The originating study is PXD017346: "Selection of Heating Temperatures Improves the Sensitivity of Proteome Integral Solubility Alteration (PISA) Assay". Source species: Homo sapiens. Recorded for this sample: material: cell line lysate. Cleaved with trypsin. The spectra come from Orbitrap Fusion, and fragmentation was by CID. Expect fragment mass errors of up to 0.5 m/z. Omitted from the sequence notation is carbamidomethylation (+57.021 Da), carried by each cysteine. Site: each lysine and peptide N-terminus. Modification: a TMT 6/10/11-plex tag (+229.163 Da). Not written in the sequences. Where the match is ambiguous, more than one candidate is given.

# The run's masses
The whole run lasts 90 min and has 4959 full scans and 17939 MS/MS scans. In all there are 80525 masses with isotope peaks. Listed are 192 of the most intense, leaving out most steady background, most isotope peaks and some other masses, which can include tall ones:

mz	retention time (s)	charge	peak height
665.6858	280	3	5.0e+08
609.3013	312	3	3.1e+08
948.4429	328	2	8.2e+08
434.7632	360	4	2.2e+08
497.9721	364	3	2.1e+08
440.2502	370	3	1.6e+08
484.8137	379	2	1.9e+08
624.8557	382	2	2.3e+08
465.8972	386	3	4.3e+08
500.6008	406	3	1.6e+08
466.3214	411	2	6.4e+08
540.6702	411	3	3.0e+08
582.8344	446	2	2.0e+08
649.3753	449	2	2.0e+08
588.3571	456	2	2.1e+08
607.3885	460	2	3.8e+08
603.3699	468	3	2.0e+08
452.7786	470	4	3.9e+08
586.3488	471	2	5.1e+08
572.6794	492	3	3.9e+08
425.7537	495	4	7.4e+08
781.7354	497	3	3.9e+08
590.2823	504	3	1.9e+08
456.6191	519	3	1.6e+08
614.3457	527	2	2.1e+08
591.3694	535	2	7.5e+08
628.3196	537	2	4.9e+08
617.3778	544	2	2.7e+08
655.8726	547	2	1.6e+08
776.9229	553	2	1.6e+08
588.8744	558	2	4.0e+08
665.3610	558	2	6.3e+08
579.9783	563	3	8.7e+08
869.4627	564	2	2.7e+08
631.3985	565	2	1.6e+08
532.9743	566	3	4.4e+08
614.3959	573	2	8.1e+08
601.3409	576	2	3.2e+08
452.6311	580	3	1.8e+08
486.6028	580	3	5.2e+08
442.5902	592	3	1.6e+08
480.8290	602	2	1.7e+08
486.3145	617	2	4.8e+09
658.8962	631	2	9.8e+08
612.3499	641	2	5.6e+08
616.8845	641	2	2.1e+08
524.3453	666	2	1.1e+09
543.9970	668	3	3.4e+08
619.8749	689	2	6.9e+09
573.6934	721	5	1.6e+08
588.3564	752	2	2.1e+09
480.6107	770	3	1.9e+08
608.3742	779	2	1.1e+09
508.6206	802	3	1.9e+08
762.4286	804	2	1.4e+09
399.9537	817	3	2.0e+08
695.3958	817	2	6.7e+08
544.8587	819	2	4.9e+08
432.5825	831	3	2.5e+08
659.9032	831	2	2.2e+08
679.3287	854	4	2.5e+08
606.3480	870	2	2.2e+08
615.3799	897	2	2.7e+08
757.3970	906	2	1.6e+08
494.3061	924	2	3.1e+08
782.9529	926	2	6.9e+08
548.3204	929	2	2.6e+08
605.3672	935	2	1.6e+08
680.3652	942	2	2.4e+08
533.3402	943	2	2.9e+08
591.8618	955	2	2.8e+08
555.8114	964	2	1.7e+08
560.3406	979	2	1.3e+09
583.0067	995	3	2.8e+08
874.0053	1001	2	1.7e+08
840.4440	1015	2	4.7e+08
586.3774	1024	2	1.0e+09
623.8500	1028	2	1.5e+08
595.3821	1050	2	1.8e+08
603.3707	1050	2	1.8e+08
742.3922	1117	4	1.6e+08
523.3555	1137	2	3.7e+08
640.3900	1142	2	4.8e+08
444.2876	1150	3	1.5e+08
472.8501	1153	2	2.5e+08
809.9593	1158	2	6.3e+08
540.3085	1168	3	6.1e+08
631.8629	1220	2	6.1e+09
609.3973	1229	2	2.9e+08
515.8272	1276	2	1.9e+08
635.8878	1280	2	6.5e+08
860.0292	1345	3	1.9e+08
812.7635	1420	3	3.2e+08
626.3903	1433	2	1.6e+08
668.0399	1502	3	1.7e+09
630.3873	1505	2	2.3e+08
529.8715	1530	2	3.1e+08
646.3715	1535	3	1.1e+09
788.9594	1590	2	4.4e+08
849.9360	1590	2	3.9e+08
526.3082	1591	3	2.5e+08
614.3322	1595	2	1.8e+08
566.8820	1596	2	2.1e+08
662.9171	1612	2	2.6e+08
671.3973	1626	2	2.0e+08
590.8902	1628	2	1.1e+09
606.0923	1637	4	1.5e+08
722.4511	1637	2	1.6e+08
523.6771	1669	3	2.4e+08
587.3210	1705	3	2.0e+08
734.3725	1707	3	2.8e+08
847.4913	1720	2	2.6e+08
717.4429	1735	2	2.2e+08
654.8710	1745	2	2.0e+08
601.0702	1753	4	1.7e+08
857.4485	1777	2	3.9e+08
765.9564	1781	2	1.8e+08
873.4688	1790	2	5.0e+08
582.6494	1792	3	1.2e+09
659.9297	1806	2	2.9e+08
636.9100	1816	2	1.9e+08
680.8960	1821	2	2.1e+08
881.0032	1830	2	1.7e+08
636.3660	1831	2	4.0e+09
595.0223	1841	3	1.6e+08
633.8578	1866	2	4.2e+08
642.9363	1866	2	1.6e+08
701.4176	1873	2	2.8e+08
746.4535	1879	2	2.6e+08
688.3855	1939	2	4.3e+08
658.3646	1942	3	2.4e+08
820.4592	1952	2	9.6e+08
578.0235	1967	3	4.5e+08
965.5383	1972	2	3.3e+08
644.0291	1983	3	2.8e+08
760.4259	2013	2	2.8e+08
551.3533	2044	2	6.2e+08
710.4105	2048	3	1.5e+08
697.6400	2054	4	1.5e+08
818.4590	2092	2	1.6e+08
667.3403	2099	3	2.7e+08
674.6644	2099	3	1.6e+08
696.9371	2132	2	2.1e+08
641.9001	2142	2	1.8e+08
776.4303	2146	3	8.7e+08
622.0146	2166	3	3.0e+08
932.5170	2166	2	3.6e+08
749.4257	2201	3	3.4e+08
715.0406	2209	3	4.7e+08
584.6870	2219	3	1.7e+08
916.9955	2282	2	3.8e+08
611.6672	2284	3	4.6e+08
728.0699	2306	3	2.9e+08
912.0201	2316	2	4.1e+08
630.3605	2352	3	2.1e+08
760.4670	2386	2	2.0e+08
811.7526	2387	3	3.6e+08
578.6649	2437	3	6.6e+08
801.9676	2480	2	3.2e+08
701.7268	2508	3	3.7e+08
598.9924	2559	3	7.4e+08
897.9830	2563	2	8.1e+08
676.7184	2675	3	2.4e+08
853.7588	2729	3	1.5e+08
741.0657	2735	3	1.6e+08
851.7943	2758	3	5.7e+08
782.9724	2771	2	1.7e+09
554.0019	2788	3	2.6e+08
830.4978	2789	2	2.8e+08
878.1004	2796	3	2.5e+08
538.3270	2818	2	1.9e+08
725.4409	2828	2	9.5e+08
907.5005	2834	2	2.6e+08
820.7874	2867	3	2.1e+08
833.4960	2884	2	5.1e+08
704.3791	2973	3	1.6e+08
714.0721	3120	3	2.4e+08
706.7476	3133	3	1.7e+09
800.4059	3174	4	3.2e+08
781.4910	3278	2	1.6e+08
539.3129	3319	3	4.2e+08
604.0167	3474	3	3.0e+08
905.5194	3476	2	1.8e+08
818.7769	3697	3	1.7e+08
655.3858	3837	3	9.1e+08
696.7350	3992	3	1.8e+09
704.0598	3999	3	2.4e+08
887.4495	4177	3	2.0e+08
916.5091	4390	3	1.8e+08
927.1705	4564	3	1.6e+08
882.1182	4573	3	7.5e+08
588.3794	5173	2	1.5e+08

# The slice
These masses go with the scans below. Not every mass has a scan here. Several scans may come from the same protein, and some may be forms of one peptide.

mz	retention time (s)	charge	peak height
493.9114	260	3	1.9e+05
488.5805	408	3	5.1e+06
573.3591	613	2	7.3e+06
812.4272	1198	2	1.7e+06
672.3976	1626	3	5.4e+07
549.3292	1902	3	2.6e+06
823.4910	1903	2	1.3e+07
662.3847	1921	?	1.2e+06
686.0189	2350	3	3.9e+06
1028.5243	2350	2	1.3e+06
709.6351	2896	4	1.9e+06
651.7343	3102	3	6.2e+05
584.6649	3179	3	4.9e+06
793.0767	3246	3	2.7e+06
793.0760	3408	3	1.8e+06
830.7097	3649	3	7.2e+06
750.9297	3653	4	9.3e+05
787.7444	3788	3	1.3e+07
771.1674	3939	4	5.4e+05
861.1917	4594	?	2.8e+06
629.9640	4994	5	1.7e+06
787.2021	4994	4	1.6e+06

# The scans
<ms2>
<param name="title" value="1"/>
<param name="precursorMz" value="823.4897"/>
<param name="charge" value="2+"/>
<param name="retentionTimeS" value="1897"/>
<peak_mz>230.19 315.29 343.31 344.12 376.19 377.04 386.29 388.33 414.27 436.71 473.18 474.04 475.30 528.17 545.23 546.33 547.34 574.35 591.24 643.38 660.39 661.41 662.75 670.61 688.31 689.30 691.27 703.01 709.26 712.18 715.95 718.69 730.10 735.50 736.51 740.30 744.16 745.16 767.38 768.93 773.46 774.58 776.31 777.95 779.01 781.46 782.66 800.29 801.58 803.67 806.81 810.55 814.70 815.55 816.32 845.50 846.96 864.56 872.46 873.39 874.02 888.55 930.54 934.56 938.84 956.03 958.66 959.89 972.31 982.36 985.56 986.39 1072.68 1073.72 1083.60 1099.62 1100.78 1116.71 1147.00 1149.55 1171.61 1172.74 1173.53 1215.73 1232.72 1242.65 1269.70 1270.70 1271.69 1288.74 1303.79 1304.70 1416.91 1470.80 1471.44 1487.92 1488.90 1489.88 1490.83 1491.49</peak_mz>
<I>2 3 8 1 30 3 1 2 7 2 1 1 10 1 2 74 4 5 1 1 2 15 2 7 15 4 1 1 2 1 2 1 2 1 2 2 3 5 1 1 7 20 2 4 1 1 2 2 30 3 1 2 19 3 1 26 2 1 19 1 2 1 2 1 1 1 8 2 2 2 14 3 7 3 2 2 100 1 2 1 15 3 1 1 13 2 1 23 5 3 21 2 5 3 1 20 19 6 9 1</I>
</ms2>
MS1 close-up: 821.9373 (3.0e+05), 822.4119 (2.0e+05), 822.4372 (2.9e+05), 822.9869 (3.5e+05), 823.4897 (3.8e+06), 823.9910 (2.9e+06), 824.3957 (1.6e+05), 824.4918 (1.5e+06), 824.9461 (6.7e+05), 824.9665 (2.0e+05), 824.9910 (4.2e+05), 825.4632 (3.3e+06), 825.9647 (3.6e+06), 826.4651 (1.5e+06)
Ions assigned: 315.29 a1, 343.31 b1, 376.19 y1, 377.04 y1 isotope, 414.27 b2, 475.30 y2, 546.33 y3 or a3, 574.35 b3, 660.39 a4, 661.41 y4, 688.31 b4, 689.30 b4 isotope, 773.46 a5, 774.58 y5, 801.58 b5, 814.70 parent-H2O++, 845.50 y6, 872.46 b6, 873.39 b6 isotope, 958.66 y7, 985.56 b7, 986.39 b7 isotope, 1072.68 y8, 1073.72 y8 isotope, 1083.60 b8-NH3, 1100.78 b8, 1171.61 b9, 1172.74 b9 isotope, 1232.72 y9, 1242.65 a10, 1270.70 b10, 1271.69 b10 isotope, 1303.79 y10, 1304.70 y10 isotope
Match: LACNIALDAVK
Assignment confidence: 0.99
Source protein: T-complex protein 1 subunit gamma (CCT3, P49368)

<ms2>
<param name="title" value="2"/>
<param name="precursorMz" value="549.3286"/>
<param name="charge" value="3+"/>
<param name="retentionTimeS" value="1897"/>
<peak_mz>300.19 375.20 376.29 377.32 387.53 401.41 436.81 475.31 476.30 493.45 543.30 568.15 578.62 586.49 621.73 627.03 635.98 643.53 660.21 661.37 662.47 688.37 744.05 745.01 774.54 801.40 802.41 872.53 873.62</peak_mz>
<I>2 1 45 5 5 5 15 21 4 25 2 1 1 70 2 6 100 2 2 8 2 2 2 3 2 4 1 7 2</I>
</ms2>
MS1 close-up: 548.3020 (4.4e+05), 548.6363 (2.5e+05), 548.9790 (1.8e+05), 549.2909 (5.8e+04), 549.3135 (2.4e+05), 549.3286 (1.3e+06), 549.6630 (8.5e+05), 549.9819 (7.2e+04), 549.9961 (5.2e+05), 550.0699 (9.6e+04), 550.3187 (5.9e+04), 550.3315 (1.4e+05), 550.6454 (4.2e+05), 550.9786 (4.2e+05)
The same neutral mass as scan 1, in a different charge state and at about the same time. Recurring here: scan 1's b4, b5, b6, y1, y2, y4 and y5.
Ions assigned: 376.29 y1, 377.32 y1 isotope, 401.41 b5++, 436.81 b6++, 475.31 y2, 476.30 y2 isotope, 493.45 b7++, 543.30 parent-H2O+++, 586.49 b9++, 627.03 b10-H2O++, 635.98 b10++, 661.37 y4, 662.47 y4 isotope, 688.37 b4, 774.54 y5, 801.40 b5, 802.41 b5 isotope, 872.53 b6, 873.62 b6 isotope
Match: LACNIALDAVK
Assignment confidence: 0.99
Source protein: T-complex protein 1 subunit gamma (CCT3, P49368)

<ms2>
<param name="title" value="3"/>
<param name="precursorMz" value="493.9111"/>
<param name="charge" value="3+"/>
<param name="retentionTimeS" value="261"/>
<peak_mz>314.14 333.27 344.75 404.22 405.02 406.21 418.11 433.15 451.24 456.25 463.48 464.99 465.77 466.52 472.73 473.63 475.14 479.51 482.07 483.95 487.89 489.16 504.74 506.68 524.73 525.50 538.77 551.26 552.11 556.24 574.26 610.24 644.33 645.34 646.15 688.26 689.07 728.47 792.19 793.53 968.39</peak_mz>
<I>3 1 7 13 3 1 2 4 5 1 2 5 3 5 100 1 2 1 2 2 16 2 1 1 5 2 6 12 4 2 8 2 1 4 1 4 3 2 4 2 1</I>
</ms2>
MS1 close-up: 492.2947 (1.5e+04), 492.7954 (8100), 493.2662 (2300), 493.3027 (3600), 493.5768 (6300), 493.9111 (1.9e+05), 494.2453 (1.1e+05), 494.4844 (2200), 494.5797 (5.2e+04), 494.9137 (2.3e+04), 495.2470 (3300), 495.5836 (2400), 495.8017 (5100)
Ions assigned: 344.75 y6++, 404.22 y4, 405.02 y4 isotope, 418.11 y7++, 487.89 parent-H2O+++, 538.77 b8++, 551.26 y5, 552.11 y5 isotope, 574.26 b4 or b9++, 645.34 b5, 646.15 b5 isotope, 688.26 y6, 792.19 b6
Match: DGATAM[Oxidation]HFAASR
Assignment confidence: 0.99
Source protein: Espin (ESPN, B1AK53)

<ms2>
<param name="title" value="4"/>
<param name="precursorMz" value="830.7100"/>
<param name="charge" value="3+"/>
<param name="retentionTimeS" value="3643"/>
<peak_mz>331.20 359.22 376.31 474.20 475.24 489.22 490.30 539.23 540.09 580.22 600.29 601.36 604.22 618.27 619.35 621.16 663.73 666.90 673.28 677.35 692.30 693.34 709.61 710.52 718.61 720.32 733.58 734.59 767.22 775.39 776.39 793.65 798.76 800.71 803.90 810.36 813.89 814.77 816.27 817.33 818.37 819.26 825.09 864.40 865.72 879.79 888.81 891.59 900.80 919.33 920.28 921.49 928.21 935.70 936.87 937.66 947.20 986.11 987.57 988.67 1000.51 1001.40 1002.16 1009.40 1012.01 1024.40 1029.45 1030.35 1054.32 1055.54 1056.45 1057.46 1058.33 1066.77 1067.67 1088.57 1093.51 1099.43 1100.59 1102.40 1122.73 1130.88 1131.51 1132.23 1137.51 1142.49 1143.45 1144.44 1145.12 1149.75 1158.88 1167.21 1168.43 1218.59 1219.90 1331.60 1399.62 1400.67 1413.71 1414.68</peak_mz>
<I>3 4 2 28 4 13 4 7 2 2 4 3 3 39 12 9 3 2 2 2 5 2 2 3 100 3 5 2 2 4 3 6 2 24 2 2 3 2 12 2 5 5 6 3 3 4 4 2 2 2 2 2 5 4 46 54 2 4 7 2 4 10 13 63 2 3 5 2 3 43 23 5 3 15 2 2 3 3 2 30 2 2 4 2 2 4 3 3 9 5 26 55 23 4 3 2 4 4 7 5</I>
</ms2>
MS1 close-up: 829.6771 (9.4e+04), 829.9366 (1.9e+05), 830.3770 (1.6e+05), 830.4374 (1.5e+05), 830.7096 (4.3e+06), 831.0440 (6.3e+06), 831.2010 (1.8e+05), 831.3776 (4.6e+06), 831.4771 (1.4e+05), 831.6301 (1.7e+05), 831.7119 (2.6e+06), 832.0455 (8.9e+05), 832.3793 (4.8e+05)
Ions assigned: none made
Match: no reliable match

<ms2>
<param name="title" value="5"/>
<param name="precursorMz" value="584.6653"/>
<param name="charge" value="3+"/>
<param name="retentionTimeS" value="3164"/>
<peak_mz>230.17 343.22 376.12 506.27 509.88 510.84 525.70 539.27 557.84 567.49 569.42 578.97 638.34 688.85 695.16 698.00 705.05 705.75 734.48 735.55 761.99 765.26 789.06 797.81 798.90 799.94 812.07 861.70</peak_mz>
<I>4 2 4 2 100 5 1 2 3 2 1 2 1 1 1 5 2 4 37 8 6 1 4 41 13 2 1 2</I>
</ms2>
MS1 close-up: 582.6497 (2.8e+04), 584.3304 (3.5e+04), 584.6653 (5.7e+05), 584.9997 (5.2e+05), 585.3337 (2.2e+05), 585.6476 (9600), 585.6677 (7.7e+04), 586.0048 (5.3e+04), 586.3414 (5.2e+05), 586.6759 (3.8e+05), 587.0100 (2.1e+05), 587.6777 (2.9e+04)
Ions assigned: none made
Match: unidentified

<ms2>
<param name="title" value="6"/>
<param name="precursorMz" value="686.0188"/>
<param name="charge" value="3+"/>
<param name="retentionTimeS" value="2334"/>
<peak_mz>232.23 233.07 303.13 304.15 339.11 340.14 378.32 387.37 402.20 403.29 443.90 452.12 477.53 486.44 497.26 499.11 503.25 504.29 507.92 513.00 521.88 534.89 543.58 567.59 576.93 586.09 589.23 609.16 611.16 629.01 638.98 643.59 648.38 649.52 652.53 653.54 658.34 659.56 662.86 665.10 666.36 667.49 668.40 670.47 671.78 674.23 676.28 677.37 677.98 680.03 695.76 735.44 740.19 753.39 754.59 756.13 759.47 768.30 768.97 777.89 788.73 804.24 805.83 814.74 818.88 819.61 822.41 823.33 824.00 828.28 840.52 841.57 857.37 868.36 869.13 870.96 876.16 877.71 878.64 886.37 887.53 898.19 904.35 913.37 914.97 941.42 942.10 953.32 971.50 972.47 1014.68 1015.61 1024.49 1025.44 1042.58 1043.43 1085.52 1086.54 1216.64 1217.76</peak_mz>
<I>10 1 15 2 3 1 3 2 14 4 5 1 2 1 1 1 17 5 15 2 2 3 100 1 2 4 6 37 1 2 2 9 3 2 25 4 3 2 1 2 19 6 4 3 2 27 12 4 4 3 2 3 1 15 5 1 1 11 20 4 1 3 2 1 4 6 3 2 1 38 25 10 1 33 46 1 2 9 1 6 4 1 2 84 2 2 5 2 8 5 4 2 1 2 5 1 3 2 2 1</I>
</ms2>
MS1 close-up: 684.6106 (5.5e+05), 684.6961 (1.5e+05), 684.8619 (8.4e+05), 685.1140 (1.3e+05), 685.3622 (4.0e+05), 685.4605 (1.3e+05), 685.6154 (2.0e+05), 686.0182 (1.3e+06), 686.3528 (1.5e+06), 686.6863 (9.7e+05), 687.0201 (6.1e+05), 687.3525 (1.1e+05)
Ions assigned: 232.23 y2, 303.13 y3, 402.20 y4, 403.29 y4 isotope, 503.25 y5, 504.29 y5 isotope, 507.92 b7++, 521.88 y10++, 543.58 b8++, 589.23 b3, 609.16 b9++, 643.59 b10-H2O++, 652.53 b10++, 658.34 b4-H2O, 666.36 y6, 667.49 y6 isotope, 676.28 b4, 677.37 b4 isotope, 735.44 y7-H2O, 753.39 y7, 768.30 b12-H2O++, 818.88 b13-H2O++, 822.41 y8-H2O, 828.28 b13++, 840.52 y8 or y16-H2O++, 877.71 b14++, 913.37 b15++, 941.42 b16++, 971.50 y9, 972.47 y9 isotope, 1014.68 b7, 1015.61 b7 isotope, 1025.44 y10-NH3, 1042.58 y10, 1043.43 y10 isotope, 1085.52 b8, 1086.54 b8 isotope, 1216.64 b9, 1217.76 b9 isotope
Match: EVMSPLQAMSSYTVAGR
Assignment confidence: 0.99
Source protein: Neurolysin, mitochondrial (NLN, Q9BYT8)

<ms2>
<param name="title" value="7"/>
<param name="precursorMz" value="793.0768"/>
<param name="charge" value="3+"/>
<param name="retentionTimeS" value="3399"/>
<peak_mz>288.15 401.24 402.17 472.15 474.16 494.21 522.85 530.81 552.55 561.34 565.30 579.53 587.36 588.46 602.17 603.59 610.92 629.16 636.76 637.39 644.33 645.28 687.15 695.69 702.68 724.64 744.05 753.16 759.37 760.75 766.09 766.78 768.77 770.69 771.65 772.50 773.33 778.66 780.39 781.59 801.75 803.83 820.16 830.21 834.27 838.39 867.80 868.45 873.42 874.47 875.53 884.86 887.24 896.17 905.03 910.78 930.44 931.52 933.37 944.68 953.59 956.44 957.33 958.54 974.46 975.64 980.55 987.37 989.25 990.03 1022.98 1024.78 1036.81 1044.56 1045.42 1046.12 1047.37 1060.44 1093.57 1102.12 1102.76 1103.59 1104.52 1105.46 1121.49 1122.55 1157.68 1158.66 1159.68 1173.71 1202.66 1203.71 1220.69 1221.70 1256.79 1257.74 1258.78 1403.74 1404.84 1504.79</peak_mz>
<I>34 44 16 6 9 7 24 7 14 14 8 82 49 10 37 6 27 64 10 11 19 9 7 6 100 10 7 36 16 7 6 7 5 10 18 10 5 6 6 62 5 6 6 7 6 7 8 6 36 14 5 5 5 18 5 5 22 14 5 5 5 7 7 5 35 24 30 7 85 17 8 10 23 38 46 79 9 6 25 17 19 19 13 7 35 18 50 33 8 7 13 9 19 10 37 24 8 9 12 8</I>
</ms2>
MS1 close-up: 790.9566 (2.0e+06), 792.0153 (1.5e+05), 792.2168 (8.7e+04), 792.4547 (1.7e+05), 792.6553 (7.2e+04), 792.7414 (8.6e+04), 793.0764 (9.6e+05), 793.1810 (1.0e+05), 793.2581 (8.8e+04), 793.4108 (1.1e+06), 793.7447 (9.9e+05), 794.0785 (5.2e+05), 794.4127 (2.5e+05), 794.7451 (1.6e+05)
Ions assigned: 288.15 y2, 401.24 y3, 402.17 y3 isotope, 474.16 b2, 522.85 b8++, 561.34 y10++, 587.36 y5 or b3, 610.92 y11++, 629.16 b10++, 644.33 y6, 645.28 y6 isotope, 702.68 b11++, 724.64 y14++, 744.05 b12-H2O++, 753.16 b12++, 759.37 y7, 838.39 y16++, 867.80 b14++, 873.42 y8, 874.47 y8 isotope, 896.17 b15++ or y17++, 930.44 b6, 931.52 b6 isotope, 953.59 b16++, 956.44 y9-H2O, 974.46 y9, 975.64 y9 isotope, 987.37 b7, 989.25 b17++, 1044.56 b8, 1045.42 b18++, 1102.12 b19++, 1121.49 y10, 1122.55 y10 isotope, 1157.68 b9, 1158.66 b9 isotope, 1220.69 y11, 1221.70 y11 isotope, 1256.79 b10, 1257.74 b10 isotope, 1403.74 b11, 1504.79 b12
Match: MLLDPMGGIVM[Oxidation]TNDGN[Deamidated]AILR
Assignment confidence: 0.75
Other candidates: other (0.25)
Source protein: T-complex protein 1 subunit gamma (CCT3, P49368), if the peptide is right

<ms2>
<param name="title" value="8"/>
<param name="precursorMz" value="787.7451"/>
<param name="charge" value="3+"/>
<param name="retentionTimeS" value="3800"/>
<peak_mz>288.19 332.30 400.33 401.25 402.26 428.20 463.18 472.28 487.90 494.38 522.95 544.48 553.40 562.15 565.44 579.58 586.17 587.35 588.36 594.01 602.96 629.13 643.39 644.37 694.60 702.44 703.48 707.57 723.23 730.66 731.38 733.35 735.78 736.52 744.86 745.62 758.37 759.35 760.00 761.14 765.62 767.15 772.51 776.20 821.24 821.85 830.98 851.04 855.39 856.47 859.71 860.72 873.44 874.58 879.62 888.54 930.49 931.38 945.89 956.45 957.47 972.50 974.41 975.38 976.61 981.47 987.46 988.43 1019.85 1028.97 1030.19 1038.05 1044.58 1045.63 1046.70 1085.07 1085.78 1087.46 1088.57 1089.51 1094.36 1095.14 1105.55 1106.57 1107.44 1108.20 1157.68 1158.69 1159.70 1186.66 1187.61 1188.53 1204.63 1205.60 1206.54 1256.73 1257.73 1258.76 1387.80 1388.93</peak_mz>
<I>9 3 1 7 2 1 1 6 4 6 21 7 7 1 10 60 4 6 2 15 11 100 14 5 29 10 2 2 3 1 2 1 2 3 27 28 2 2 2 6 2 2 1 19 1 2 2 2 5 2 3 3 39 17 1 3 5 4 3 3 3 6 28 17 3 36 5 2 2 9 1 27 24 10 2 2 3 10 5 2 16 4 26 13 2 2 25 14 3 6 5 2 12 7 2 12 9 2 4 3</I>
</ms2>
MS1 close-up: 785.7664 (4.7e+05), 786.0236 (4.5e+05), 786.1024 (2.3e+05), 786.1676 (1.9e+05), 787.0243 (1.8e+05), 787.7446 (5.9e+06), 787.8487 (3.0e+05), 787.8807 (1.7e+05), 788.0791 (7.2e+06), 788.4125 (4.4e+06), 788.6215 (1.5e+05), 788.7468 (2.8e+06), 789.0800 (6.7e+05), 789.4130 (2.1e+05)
Ions assigned: 288.19 y2, 401.25 y3, 402.26 y3 isotope, 472.28 y4, 487.90 y9++, 522.95 b8++, 553.40 y10++, 579.58 b9++, 587.35 b3, 588.36 b3 isotope, 594.01 y11-H2O++, 602.96 y11++, 629.13 b10++, 643.39 y6, 644.37 y6 isotope, 694.60 b11++, 702.44 b4, 703.48 b4 isotope, 744.86 b12++, 758.37 y7, 851.04 b14-H2O++, 855.39 y8-H2O, 873.44 y8, 874.58 y8 isotope, 930.49 b6, 931.38 b6 isotope, 956.45 y9-H2O, 974.41 y9, 975.38 y9 isotope, 981.47 b17++, 987.46 b7, 988.43 b7 isotope, 1044.58 b8, 1045.63 b8 isotope, 1094.36 b19++, 1105.55 y10, 1106.57 y10 isotope, 1157.68 b9, 1158.69 b9 isotope, 1186.66 y11-H2O, 1204.63 y11, 1205.60 y11 isotope, 1256.73 b10, 1257.73 b10 isotope, 1387.80 b11, 1388.93 b11 isotope
Match: MLLDPMGGIVMTN[Deamidated]DGNAILR
Assignment confidence: 0.80
Other candidates: MLLDPMGGIVMTNDGN[Deamidated]AILR (0.10)
The peaks do not settle the modification site.
Source protein: T-complex protein 1 subunit gamma (CCT3, P49368)

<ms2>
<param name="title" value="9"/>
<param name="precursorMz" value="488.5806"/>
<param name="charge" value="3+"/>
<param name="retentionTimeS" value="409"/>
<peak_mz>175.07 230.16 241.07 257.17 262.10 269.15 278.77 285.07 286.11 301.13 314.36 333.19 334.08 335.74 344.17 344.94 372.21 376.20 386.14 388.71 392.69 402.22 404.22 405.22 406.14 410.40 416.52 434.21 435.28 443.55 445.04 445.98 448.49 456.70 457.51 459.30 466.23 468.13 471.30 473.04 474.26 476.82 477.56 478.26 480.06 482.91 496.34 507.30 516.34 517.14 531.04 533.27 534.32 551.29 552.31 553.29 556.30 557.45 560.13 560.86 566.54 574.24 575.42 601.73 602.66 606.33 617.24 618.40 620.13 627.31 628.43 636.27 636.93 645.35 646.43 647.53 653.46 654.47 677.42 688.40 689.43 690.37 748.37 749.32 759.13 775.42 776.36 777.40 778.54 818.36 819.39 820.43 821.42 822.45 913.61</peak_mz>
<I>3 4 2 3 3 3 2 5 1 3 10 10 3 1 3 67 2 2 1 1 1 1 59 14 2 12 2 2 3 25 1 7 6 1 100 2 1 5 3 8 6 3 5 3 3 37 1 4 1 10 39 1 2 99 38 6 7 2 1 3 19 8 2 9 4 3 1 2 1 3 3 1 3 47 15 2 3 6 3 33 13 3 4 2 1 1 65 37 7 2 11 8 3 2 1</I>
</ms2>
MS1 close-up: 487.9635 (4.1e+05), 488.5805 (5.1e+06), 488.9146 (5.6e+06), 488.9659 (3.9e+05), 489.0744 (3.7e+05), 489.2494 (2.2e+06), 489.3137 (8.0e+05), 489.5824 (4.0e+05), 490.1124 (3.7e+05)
Compared with scan 3, this peptide measures about 15.99 Da lighter. Shared peaks include scan 3's y4, y5, y6 and y6++. Moved by the same mass, divided by the ion's charge: scan 3's b6 to 776.36, b8++ to 531.04, y7++ to 410.40.
Ions assigned: 175.07 y1, 262.10 y2, 333.19 y3, 344.94 y6++, 404.22 y4, 405.22 y4 isotope, 410.40 y7++, 457.51 b7++, 482.91 parent-H2O+++, 531.04 b8++, 551.29 y5, 552.31 y5 isotope, 556.30 b4-H2O, 557.45 b4-H2O isotope, 566.54 b9++, 574.24 b4, 575.42 b4 isotope, 601.73 b10++, 627.31 b5-H2O, 645.35 b5 or b11++, 688.40 y6, 689.43 y6 isotope, 776.36 b6, 777.40 b6 isotope, 819.39 y7
Match: DGATAMHFAASR
Assignment confidence: 0.99
Source protein: Espin (ESPN, B1AK53)

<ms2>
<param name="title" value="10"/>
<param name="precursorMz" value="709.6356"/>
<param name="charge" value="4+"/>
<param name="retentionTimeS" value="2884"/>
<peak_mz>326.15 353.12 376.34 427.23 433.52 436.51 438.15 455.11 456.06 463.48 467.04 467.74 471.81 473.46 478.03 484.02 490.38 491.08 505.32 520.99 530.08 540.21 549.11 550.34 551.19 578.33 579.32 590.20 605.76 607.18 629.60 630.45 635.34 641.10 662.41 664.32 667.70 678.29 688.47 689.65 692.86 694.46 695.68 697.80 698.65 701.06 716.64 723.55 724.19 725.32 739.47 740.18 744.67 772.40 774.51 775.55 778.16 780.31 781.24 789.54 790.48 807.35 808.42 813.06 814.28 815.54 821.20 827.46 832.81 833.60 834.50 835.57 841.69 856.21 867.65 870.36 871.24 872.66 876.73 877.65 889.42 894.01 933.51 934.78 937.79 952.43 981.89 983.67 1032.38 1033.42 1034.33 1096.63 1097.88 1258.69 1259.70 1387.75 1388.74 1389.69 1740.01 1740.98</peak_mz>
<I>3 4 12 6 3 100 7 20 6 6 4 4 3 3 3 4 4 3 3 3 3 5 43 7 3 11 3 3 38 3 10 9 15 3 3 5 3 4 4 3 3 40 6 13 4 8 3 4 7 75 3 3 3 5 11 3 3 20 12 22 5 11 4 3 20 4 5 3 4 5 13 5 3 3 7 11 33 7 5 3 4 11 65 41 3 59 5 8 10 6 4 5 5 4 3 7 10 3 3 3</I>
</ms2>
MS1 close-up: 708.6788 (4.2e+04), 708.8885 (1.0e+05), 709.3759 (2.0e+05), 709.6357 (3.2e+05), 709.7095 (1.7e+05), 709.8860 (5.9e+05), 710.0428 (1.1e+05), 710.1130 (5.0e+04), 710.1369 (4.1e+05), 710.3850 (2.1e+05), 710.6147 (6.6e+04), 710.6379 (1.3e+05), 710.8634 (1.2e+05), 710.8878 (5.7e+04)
Ions assigned: 376.34 y1, 436.51 y6++, 505.32 y2, 549.11 y8++, 605.76 y9++, 694.46 b10++, 725.32 y12++, 774.51 y5, 775.55 y5 isotope, 789.54 y13++, 814.28 b13++, 834.50 b5, 835.57 b5 isotope, 870.36 b14++, 933.51 b6, 952.43 y16++, 1096.63 y8, 1258.69 b9, 1259.70 b9 isotope, 1387.75 b10, 1740.01 b14, 1740.98 b14 isotope
Match: FNVDEVPDIEPAALPQPPATEK
Assignment confidence: 0.99
Source protein: DNA replication factor Cdt1 (CDT1, Q9H211)

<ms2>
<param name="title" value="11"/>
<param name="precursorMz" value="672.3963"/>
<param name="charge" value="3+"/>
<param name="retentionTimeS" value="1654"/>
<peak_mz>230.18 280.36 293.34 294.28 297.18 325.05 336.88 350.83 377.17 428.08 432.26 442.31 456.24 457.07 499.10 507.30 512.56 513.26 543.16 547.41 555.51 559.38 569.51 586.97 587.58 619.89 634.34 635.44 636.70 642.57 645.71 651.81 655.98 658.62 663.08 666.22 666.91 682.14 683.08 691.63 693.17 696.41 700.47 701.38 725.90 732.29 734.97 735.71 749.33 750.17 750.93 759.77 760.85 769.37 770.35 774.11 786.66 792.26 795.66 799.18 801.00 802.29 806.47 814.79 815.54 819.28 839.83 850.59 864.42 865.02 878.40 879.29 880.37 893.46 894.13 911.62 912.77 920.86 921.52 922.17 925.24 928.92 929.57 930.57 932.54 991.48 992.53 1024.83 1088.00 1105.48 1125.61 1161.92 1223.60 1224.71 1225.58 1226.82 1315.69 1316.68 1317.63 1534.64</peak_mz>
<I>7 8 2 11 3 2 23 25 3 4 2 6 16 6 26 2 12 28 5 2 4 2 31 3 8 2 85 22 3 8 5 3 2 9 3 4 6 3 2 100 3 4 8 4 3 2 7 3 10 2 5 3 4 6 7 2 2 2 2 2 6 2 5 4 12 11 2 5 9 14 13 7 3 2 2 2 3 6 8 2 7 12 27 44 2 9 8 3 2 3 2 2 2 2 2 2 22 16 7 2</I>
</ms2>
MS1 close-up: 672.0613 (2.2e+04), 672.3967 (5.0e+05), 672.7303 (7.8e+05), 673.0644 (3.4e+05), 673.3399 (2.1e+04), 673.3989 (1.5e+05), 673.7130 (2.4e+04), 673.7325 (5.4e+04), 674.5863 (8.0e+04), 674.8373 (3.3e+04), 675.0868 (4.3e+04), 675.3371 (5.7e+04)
Ions assigned: 294.28 b1++, 350.83 b2++, 456.24 b5++, 513.26 b6++, 559.38 a1, 569.51 b7++, 587.58 b1, 634.34 y5, 635.44 y5 isotope, 658.62 y12++, 691.63 b9++, 700.47 b2, 701.38 b2 isotope, 732.29 y6-NH3, 734.97 b10++, 749.33 y6, 750.17 y6 isotope, 864.42 b12++, 878.40 y7, 879.29 y7 isotope, 911.62 b5, 991.48 y8, 1024.83 b6, 1315.69 y12, 1316.68 y12 isotope
Match: KIPGGIIEDSCVLR
Assignment confidence: 0.99
Source protein: T-complex protein 1 subunit gamma (CCT3, P49368)

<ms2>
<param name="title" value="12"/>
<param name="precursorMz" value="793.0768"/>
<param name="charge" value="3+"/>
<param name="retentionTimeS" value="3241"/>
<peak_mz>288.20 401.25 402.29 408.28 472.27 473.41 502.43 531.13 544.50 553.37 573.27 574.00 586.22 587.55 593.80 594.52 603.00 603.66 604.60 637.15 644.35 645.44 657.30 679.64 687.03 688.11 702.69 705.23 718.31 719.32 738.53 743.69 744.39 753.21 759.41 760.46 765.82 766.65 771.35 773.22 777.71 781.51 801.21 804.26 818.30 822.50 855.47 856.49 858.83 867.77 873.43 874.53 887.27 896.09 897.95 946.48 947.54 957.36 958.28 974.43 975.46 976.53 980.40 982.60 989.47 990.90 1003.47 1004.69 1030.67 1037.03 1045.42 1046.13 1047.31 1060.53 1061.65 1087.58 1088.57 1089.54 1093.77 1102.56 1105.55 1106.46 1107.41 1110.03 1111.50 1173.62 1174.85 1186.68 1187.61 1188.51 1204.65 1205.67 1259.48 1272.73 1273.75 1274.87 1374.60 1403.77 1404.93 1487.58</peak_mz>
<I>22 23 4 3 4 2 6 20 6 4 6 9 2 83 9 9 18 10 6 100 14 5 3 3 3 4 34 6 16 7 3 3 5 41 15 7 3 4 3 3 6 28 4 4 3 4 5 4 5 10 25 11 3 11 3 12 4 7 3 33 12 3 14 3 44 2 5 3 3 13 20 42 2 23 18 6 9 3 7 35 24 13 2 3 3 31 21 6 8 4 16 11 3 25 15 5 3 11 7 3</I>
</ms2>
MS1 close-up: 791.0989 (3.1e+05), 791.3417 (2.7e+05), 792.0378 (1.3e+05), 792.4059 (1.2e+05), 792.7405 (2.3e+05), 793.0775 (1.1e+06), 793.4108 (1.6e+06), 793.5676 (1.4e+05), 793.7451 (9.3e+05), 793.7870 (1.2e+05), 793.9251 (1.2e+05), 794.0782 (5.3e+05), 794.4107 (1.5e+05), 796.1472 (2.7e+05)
Ions assigned: 288.20 y2, 401.25 y3, 402.29 y3 isotope, 553.37 y10++, 587.55 b9++ or y5, 593.80 y11-H2O++, 603.00 y11++, 637.15 b10++, 644.35 y6, 645.44 y6 isotope, 702.69 b11++, 718.31 b4, 719.32 b4 isotope, 753.21 b12++, 759.41 y7, 760.46 y7 isotope, 855.47 y8-H2O, 867.77 b14++, 873.43 y8, 874.53 y8 isotope, 896.09 b15++, 946.48 b6, 947.54 b6 isotope, 974.43 y9, 975.46 y9 isotope, 1003.47 b7, 1045.42 b18++, 1060.53 b8, 1061.65 b8 isotope, 1105.55 y10, 1106.46 y10 isotope, 1173.62 b9, 1187.61 y11-NH3, 1188.51 y11-NH3 isotope, 1204.65 y11, 1205.67 y11 isotope, 1272.73 b10, 1273.75 b10 isotope, 1374.60 y13, 1403.77 b11, 1404.93 b11 isotope
Match: M[Oxidation]LLDPMGGIVMTNDGN[Deamidated]AILR
Assignment confidence: 0.65
Other candidates: other (0.35)
Source protein: T-complex protein 1 subunit gamma (CCT3, P49368), if the peptide is right

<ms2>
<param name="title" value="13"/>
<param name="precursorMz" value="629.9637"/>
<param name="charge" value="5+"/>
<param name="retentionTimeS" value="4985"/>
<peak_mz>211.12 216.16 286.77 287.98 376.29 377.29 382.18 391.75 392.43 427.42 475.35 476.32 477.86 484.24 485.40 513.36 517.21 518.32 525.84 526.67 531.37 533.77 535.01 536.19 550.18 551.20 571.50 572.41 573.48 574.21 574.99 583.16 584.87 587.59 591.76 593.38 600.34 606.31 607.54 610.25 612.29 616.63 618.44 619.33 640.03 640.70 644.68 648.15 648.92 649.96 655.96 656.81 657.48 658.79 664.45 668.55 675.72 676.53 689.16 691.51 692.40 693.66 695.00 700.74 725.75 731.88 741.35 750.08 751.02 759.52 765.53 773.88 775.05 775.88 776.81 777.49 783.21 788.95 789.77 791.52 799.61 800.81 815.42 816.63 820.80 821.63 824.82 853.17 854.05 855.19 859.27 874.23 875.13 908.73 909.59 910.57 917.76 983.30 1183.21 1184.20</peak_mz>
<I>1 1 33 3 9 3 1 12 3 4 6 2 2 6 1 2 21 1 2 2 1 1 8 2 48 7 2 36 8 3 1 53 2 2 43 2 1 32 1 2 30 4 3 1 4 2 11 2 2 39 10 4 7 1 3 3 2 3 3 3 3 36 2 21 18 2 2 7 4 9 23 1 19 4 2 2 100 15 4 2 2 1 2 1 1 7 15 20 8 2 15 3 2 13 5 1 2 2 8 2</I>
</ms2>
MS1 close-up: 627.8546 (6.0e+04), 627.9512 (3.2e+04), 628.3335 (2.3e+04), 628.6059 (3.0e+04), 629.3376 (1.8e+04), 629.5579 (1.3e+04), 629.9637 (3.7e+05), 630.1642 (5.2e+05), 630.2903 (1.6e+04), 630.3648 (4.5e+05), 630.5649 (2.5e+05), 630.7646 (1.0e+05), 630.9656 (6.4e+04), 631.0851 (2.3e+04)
Ions assigned: 286.77 y3++, 376.29 y1, 377.29 y1 isotope, 391.75 y5++, 427.42 y6++, 475.35 y2, 476.32 y2 isotope, 477.86 y7++, 535.01 y8++, 572.41 y3, 573.48 y3 isotope, 591.76 y9++, 668.55 y4-NH3, 700.74 y11++, 725.75 b11++, 750.08 y12++, 765.53 y5-NH3, 775.05 b12++, 799.61 y13++, 824.82 b13++, 874.23 b14++, 908.73 b15-H2O++
Match: ECPPGRPDVLVVVVSMLNTAPLPVK
Assignment confidence: 0.99
Source protein: ADP-ribosylation factor-binding protein GGA3 (GGA3, Q9NZ52)

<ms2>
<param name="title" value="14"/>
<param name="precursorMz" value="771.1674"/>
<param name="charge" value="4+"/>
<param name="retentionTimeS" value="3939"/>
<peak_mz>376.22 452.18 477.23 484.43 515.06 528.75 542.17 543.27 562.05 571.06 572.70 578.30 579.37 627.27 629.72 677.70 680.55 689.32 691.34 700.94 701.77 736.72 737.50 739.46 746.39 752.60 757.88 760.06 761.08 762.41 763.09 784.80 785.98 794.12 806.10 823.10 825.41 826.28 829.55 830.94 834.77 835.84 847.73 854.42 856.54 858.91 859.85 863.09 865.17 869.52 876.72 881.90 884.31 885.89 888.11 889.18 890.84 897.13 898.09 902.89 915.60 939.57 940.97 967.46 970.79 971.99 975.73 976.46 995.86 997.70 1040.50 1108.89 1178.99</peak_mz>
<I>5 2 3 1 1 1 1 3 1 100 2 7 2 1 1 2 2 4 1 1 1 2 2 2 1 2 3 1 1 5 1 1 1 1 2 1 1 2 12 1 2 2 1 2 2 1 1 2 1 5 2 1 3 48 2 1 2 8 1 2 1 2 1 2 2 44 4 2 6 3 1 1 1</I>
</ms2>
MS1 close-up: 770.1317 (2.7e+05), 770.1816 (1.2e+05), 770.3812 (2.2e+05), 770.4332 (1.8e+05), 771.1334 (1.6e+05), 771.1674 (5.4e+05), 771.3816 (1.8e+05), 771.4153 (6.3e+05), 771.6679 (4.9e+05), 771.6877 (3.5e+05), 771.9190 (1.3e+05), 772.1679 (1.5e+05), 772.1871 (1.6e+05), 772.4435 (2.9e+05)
Ions assigned: 376.22 y1, 477.23 y2, 543.27 b3, 578.30 y3, 579.37 y3 isotope, 739.46 b5, 854.42 b6
Match: ISIPVDISDSDM[Oxidation]MLNIINSSITTK
Assignment confidence: 0.65
Other candidates: ISIPVDISDSDMM[Oxidation]LNIINSSITTK (0.25)
The peaks do not settle the modification site.
Source protein: T-complex protein 1 subunit gamma (CCT3, P49368)

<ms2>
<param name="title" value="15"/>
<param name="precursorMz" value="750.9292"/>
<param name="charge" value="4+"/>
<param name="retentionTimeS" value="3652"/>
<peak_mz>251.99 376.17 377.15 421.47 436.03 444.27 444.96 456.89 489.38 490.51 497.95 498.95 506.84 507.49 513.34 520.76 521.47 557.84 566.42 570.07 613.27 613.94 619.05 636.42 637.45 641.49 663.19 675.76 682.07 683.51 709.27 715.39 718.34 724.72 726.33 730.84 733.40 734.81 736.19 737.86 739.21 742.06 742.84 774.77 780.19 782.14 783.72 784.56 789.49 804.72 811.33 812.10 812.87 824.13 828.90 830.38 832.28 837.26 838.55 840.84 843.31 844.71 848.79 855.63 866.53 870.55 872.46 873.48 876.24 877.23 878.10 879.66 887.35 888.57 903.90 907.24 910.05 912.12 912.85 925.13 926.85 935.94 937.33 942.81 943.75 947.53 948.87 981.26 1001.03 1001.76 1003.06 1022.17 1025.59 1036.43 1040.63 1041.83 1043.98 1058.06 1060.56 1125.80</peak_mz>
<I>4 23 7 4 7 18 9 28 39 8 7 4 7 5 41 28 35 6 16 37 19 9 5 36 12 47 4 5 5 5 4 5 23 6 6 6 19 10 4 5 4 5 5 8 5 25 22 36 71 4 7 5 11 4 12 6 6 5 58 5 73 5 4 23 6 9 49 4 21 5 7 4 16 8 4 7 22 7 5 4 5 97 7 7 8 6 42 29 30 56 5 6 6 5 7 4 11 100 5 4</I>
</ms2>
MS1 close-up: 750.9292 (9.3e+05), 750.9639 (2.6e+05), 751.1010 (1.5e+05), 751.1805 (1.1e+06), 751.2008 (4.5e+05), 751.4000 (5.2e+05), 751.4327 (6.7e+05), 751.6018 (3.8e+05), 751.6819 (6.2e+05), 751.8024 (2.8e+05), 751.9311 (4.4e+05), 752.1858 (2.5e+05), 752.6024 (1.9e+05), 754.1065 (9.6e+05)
Ions assigned: 376.17 y1, 377.15 y1 isotope, 444.27 y5++, 489.38 y2, 490.51 y2 isotope, 520.76 b5++, 566.42 y7++, 636.42 y3, 637.45 y3 isotope, 683.51 b4, 733.40 y4-NH3, 789.49 b18+++, 812.87 b12++, 870.55 y5-NH3, 887.35 y5, 903.90 y14++, 935.94 b14++, 981.26 y16++, 1001.03 b15++, 1040.63 b5, 1058.06 b16++
Match: NLILKPGGSLDGMDMLHNFLK
Assignment confidence: 0.99
Source protein: Neurolysin, mitochondrial (NLN, Q9BYT8)

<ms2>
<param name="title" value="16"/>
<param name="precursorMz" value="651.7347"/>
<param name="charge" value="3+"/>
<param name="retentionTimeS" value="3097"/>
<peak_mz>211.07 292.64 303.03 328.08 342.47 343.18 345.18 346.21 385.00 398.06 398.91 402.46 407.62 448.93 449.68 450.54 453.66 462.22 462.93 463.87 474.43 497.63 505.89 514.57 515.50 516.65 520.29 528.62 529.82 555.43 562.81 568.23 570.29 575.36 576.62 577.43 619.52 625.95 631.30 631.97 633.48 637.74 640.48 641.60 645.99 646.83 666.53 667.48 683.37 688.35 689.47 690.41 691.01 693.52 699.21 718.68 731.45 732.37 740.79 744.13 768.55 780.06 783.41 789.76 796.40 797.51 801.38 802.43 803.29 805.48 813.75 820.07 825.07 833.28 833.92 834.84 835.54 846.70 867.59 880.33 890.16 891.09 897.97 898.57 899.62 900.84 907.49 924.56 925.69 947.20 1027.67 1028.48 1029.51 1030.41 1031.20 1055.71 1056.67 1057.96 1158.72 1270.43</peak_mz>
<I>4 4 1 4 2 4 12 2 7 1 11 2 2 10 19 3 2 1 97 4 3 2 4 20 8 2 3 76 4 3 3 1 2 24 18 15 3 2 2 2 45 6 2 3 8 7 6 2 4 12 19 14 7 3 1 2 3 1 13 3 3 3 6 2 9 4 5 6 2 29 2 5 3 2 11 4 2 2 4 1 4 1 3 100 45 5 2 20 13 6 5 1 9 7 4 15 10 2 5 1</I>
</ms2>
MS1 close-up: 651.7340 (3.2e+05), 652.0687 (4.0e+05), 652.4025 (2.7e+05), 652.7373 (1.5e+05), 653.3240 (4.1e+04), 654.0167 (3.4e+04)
Ions assigned: 345.18 y3, 398.91 b5++, 449.68 y8++, 462.93 b6++, 528.62 b7++, 575.36 y5, 576.62 b8++, 633.48 b9++, 683.37 b4, 688.35 y6, 740.79 b11++, 801.38 y7, 805.48 b12++, 833.92 b13++, 890.16 b14++, 898.57 y8, 899.62 y8 isotope, 924.56 b6, 925.69 b6 isotope, 1029.51 y9, 1030.41 y9 isotope, 1055.71 b7, 1056.67 b7 isotope
Match: RLIALQMPLLTEGIR
Assignment confidence: 0.99
Source protein: Dedicator of cytokinesis protein 5 (DOCK5, Q9H7D0)

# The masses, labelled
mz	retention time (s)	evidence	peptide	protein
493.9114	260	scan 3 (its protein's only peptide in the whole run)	DGATAM[Oxidation]HFAASR	ESPN (rests on one peptide)
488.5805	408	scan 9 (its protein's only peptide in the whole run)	DGATAMHFAASR	ESPN (rests on one peptide)
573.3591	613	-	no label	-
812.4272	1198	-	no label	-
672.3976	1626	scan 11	KIPGGIIEDSCVLR	CCT3
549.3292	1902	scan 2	LACNIALDAVK	CCT3
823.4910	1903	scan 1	LACNIALDAVK	CCT3
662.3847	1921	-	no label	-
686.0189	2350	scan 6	EVMSPLQAMSSYTVAGR	NLN
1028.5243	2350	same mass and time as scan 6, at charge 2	EVMSPLQAMSSYTVAGR	NLN
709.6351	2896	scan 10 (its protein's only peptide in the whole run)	FNVDEVPDIEPAALPQPPATEK	CDT1 (rests on one peptide)
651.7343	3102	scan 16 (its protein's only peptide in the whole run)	RLIALQMPLLTEGIR	DOCK5 (rests on one peptide)
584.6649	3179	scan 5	no label	-
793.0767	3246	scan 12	M[Oxidation]LLDPMGGIVMTNDGN[Deamidated]AILR (uncertain)	CCT3, if the peptide is right
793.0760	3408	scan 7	MLLDPMGGIVM[Oxidation]TNDGN[Deamidated]AILR (uncertain)	CCT3, if the peptide is right
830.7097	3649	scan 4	no label	-
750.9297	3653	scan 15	NLILKPGGSLDGMDMLHNFLK	NLN
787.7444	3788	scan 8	MLLDPMGGIVMTN[Deamidated]DGNAILR (site uncertain)	CCT3
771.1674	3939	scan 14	ISIPVDISDSDM[Oxidation]MLNIINSSITTK (site uncertain)	CCT3
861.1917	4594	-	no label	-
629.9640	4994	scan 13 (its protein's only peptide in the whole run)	ECPPGRPDVLVVVVSMLNTAPLPVK	GGA3 (rests on one peptide)
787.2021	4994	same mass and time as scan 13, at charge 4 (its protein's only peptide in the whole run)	ECPPGRPDVLVVVVSMLNTAPLPVK	GGA3 (rests on one peptide)

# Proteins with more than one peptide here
- Scans 1, 2, 8, 11 and 14: 4 peptides of T-complex protein 1 subunit gamma (CCT3, P49368). These scans cover residues 49-68, 140-163, 171-181 and 203-216 of its 545 residues. Scans 7 and 12 may belong here too.
- Scans 6 and 15: 2 peptides of Neurolysin, mitochondrial (NLN, Q9BYT8). These scans cover residues 29-45 and 667-687 of its 704 residues.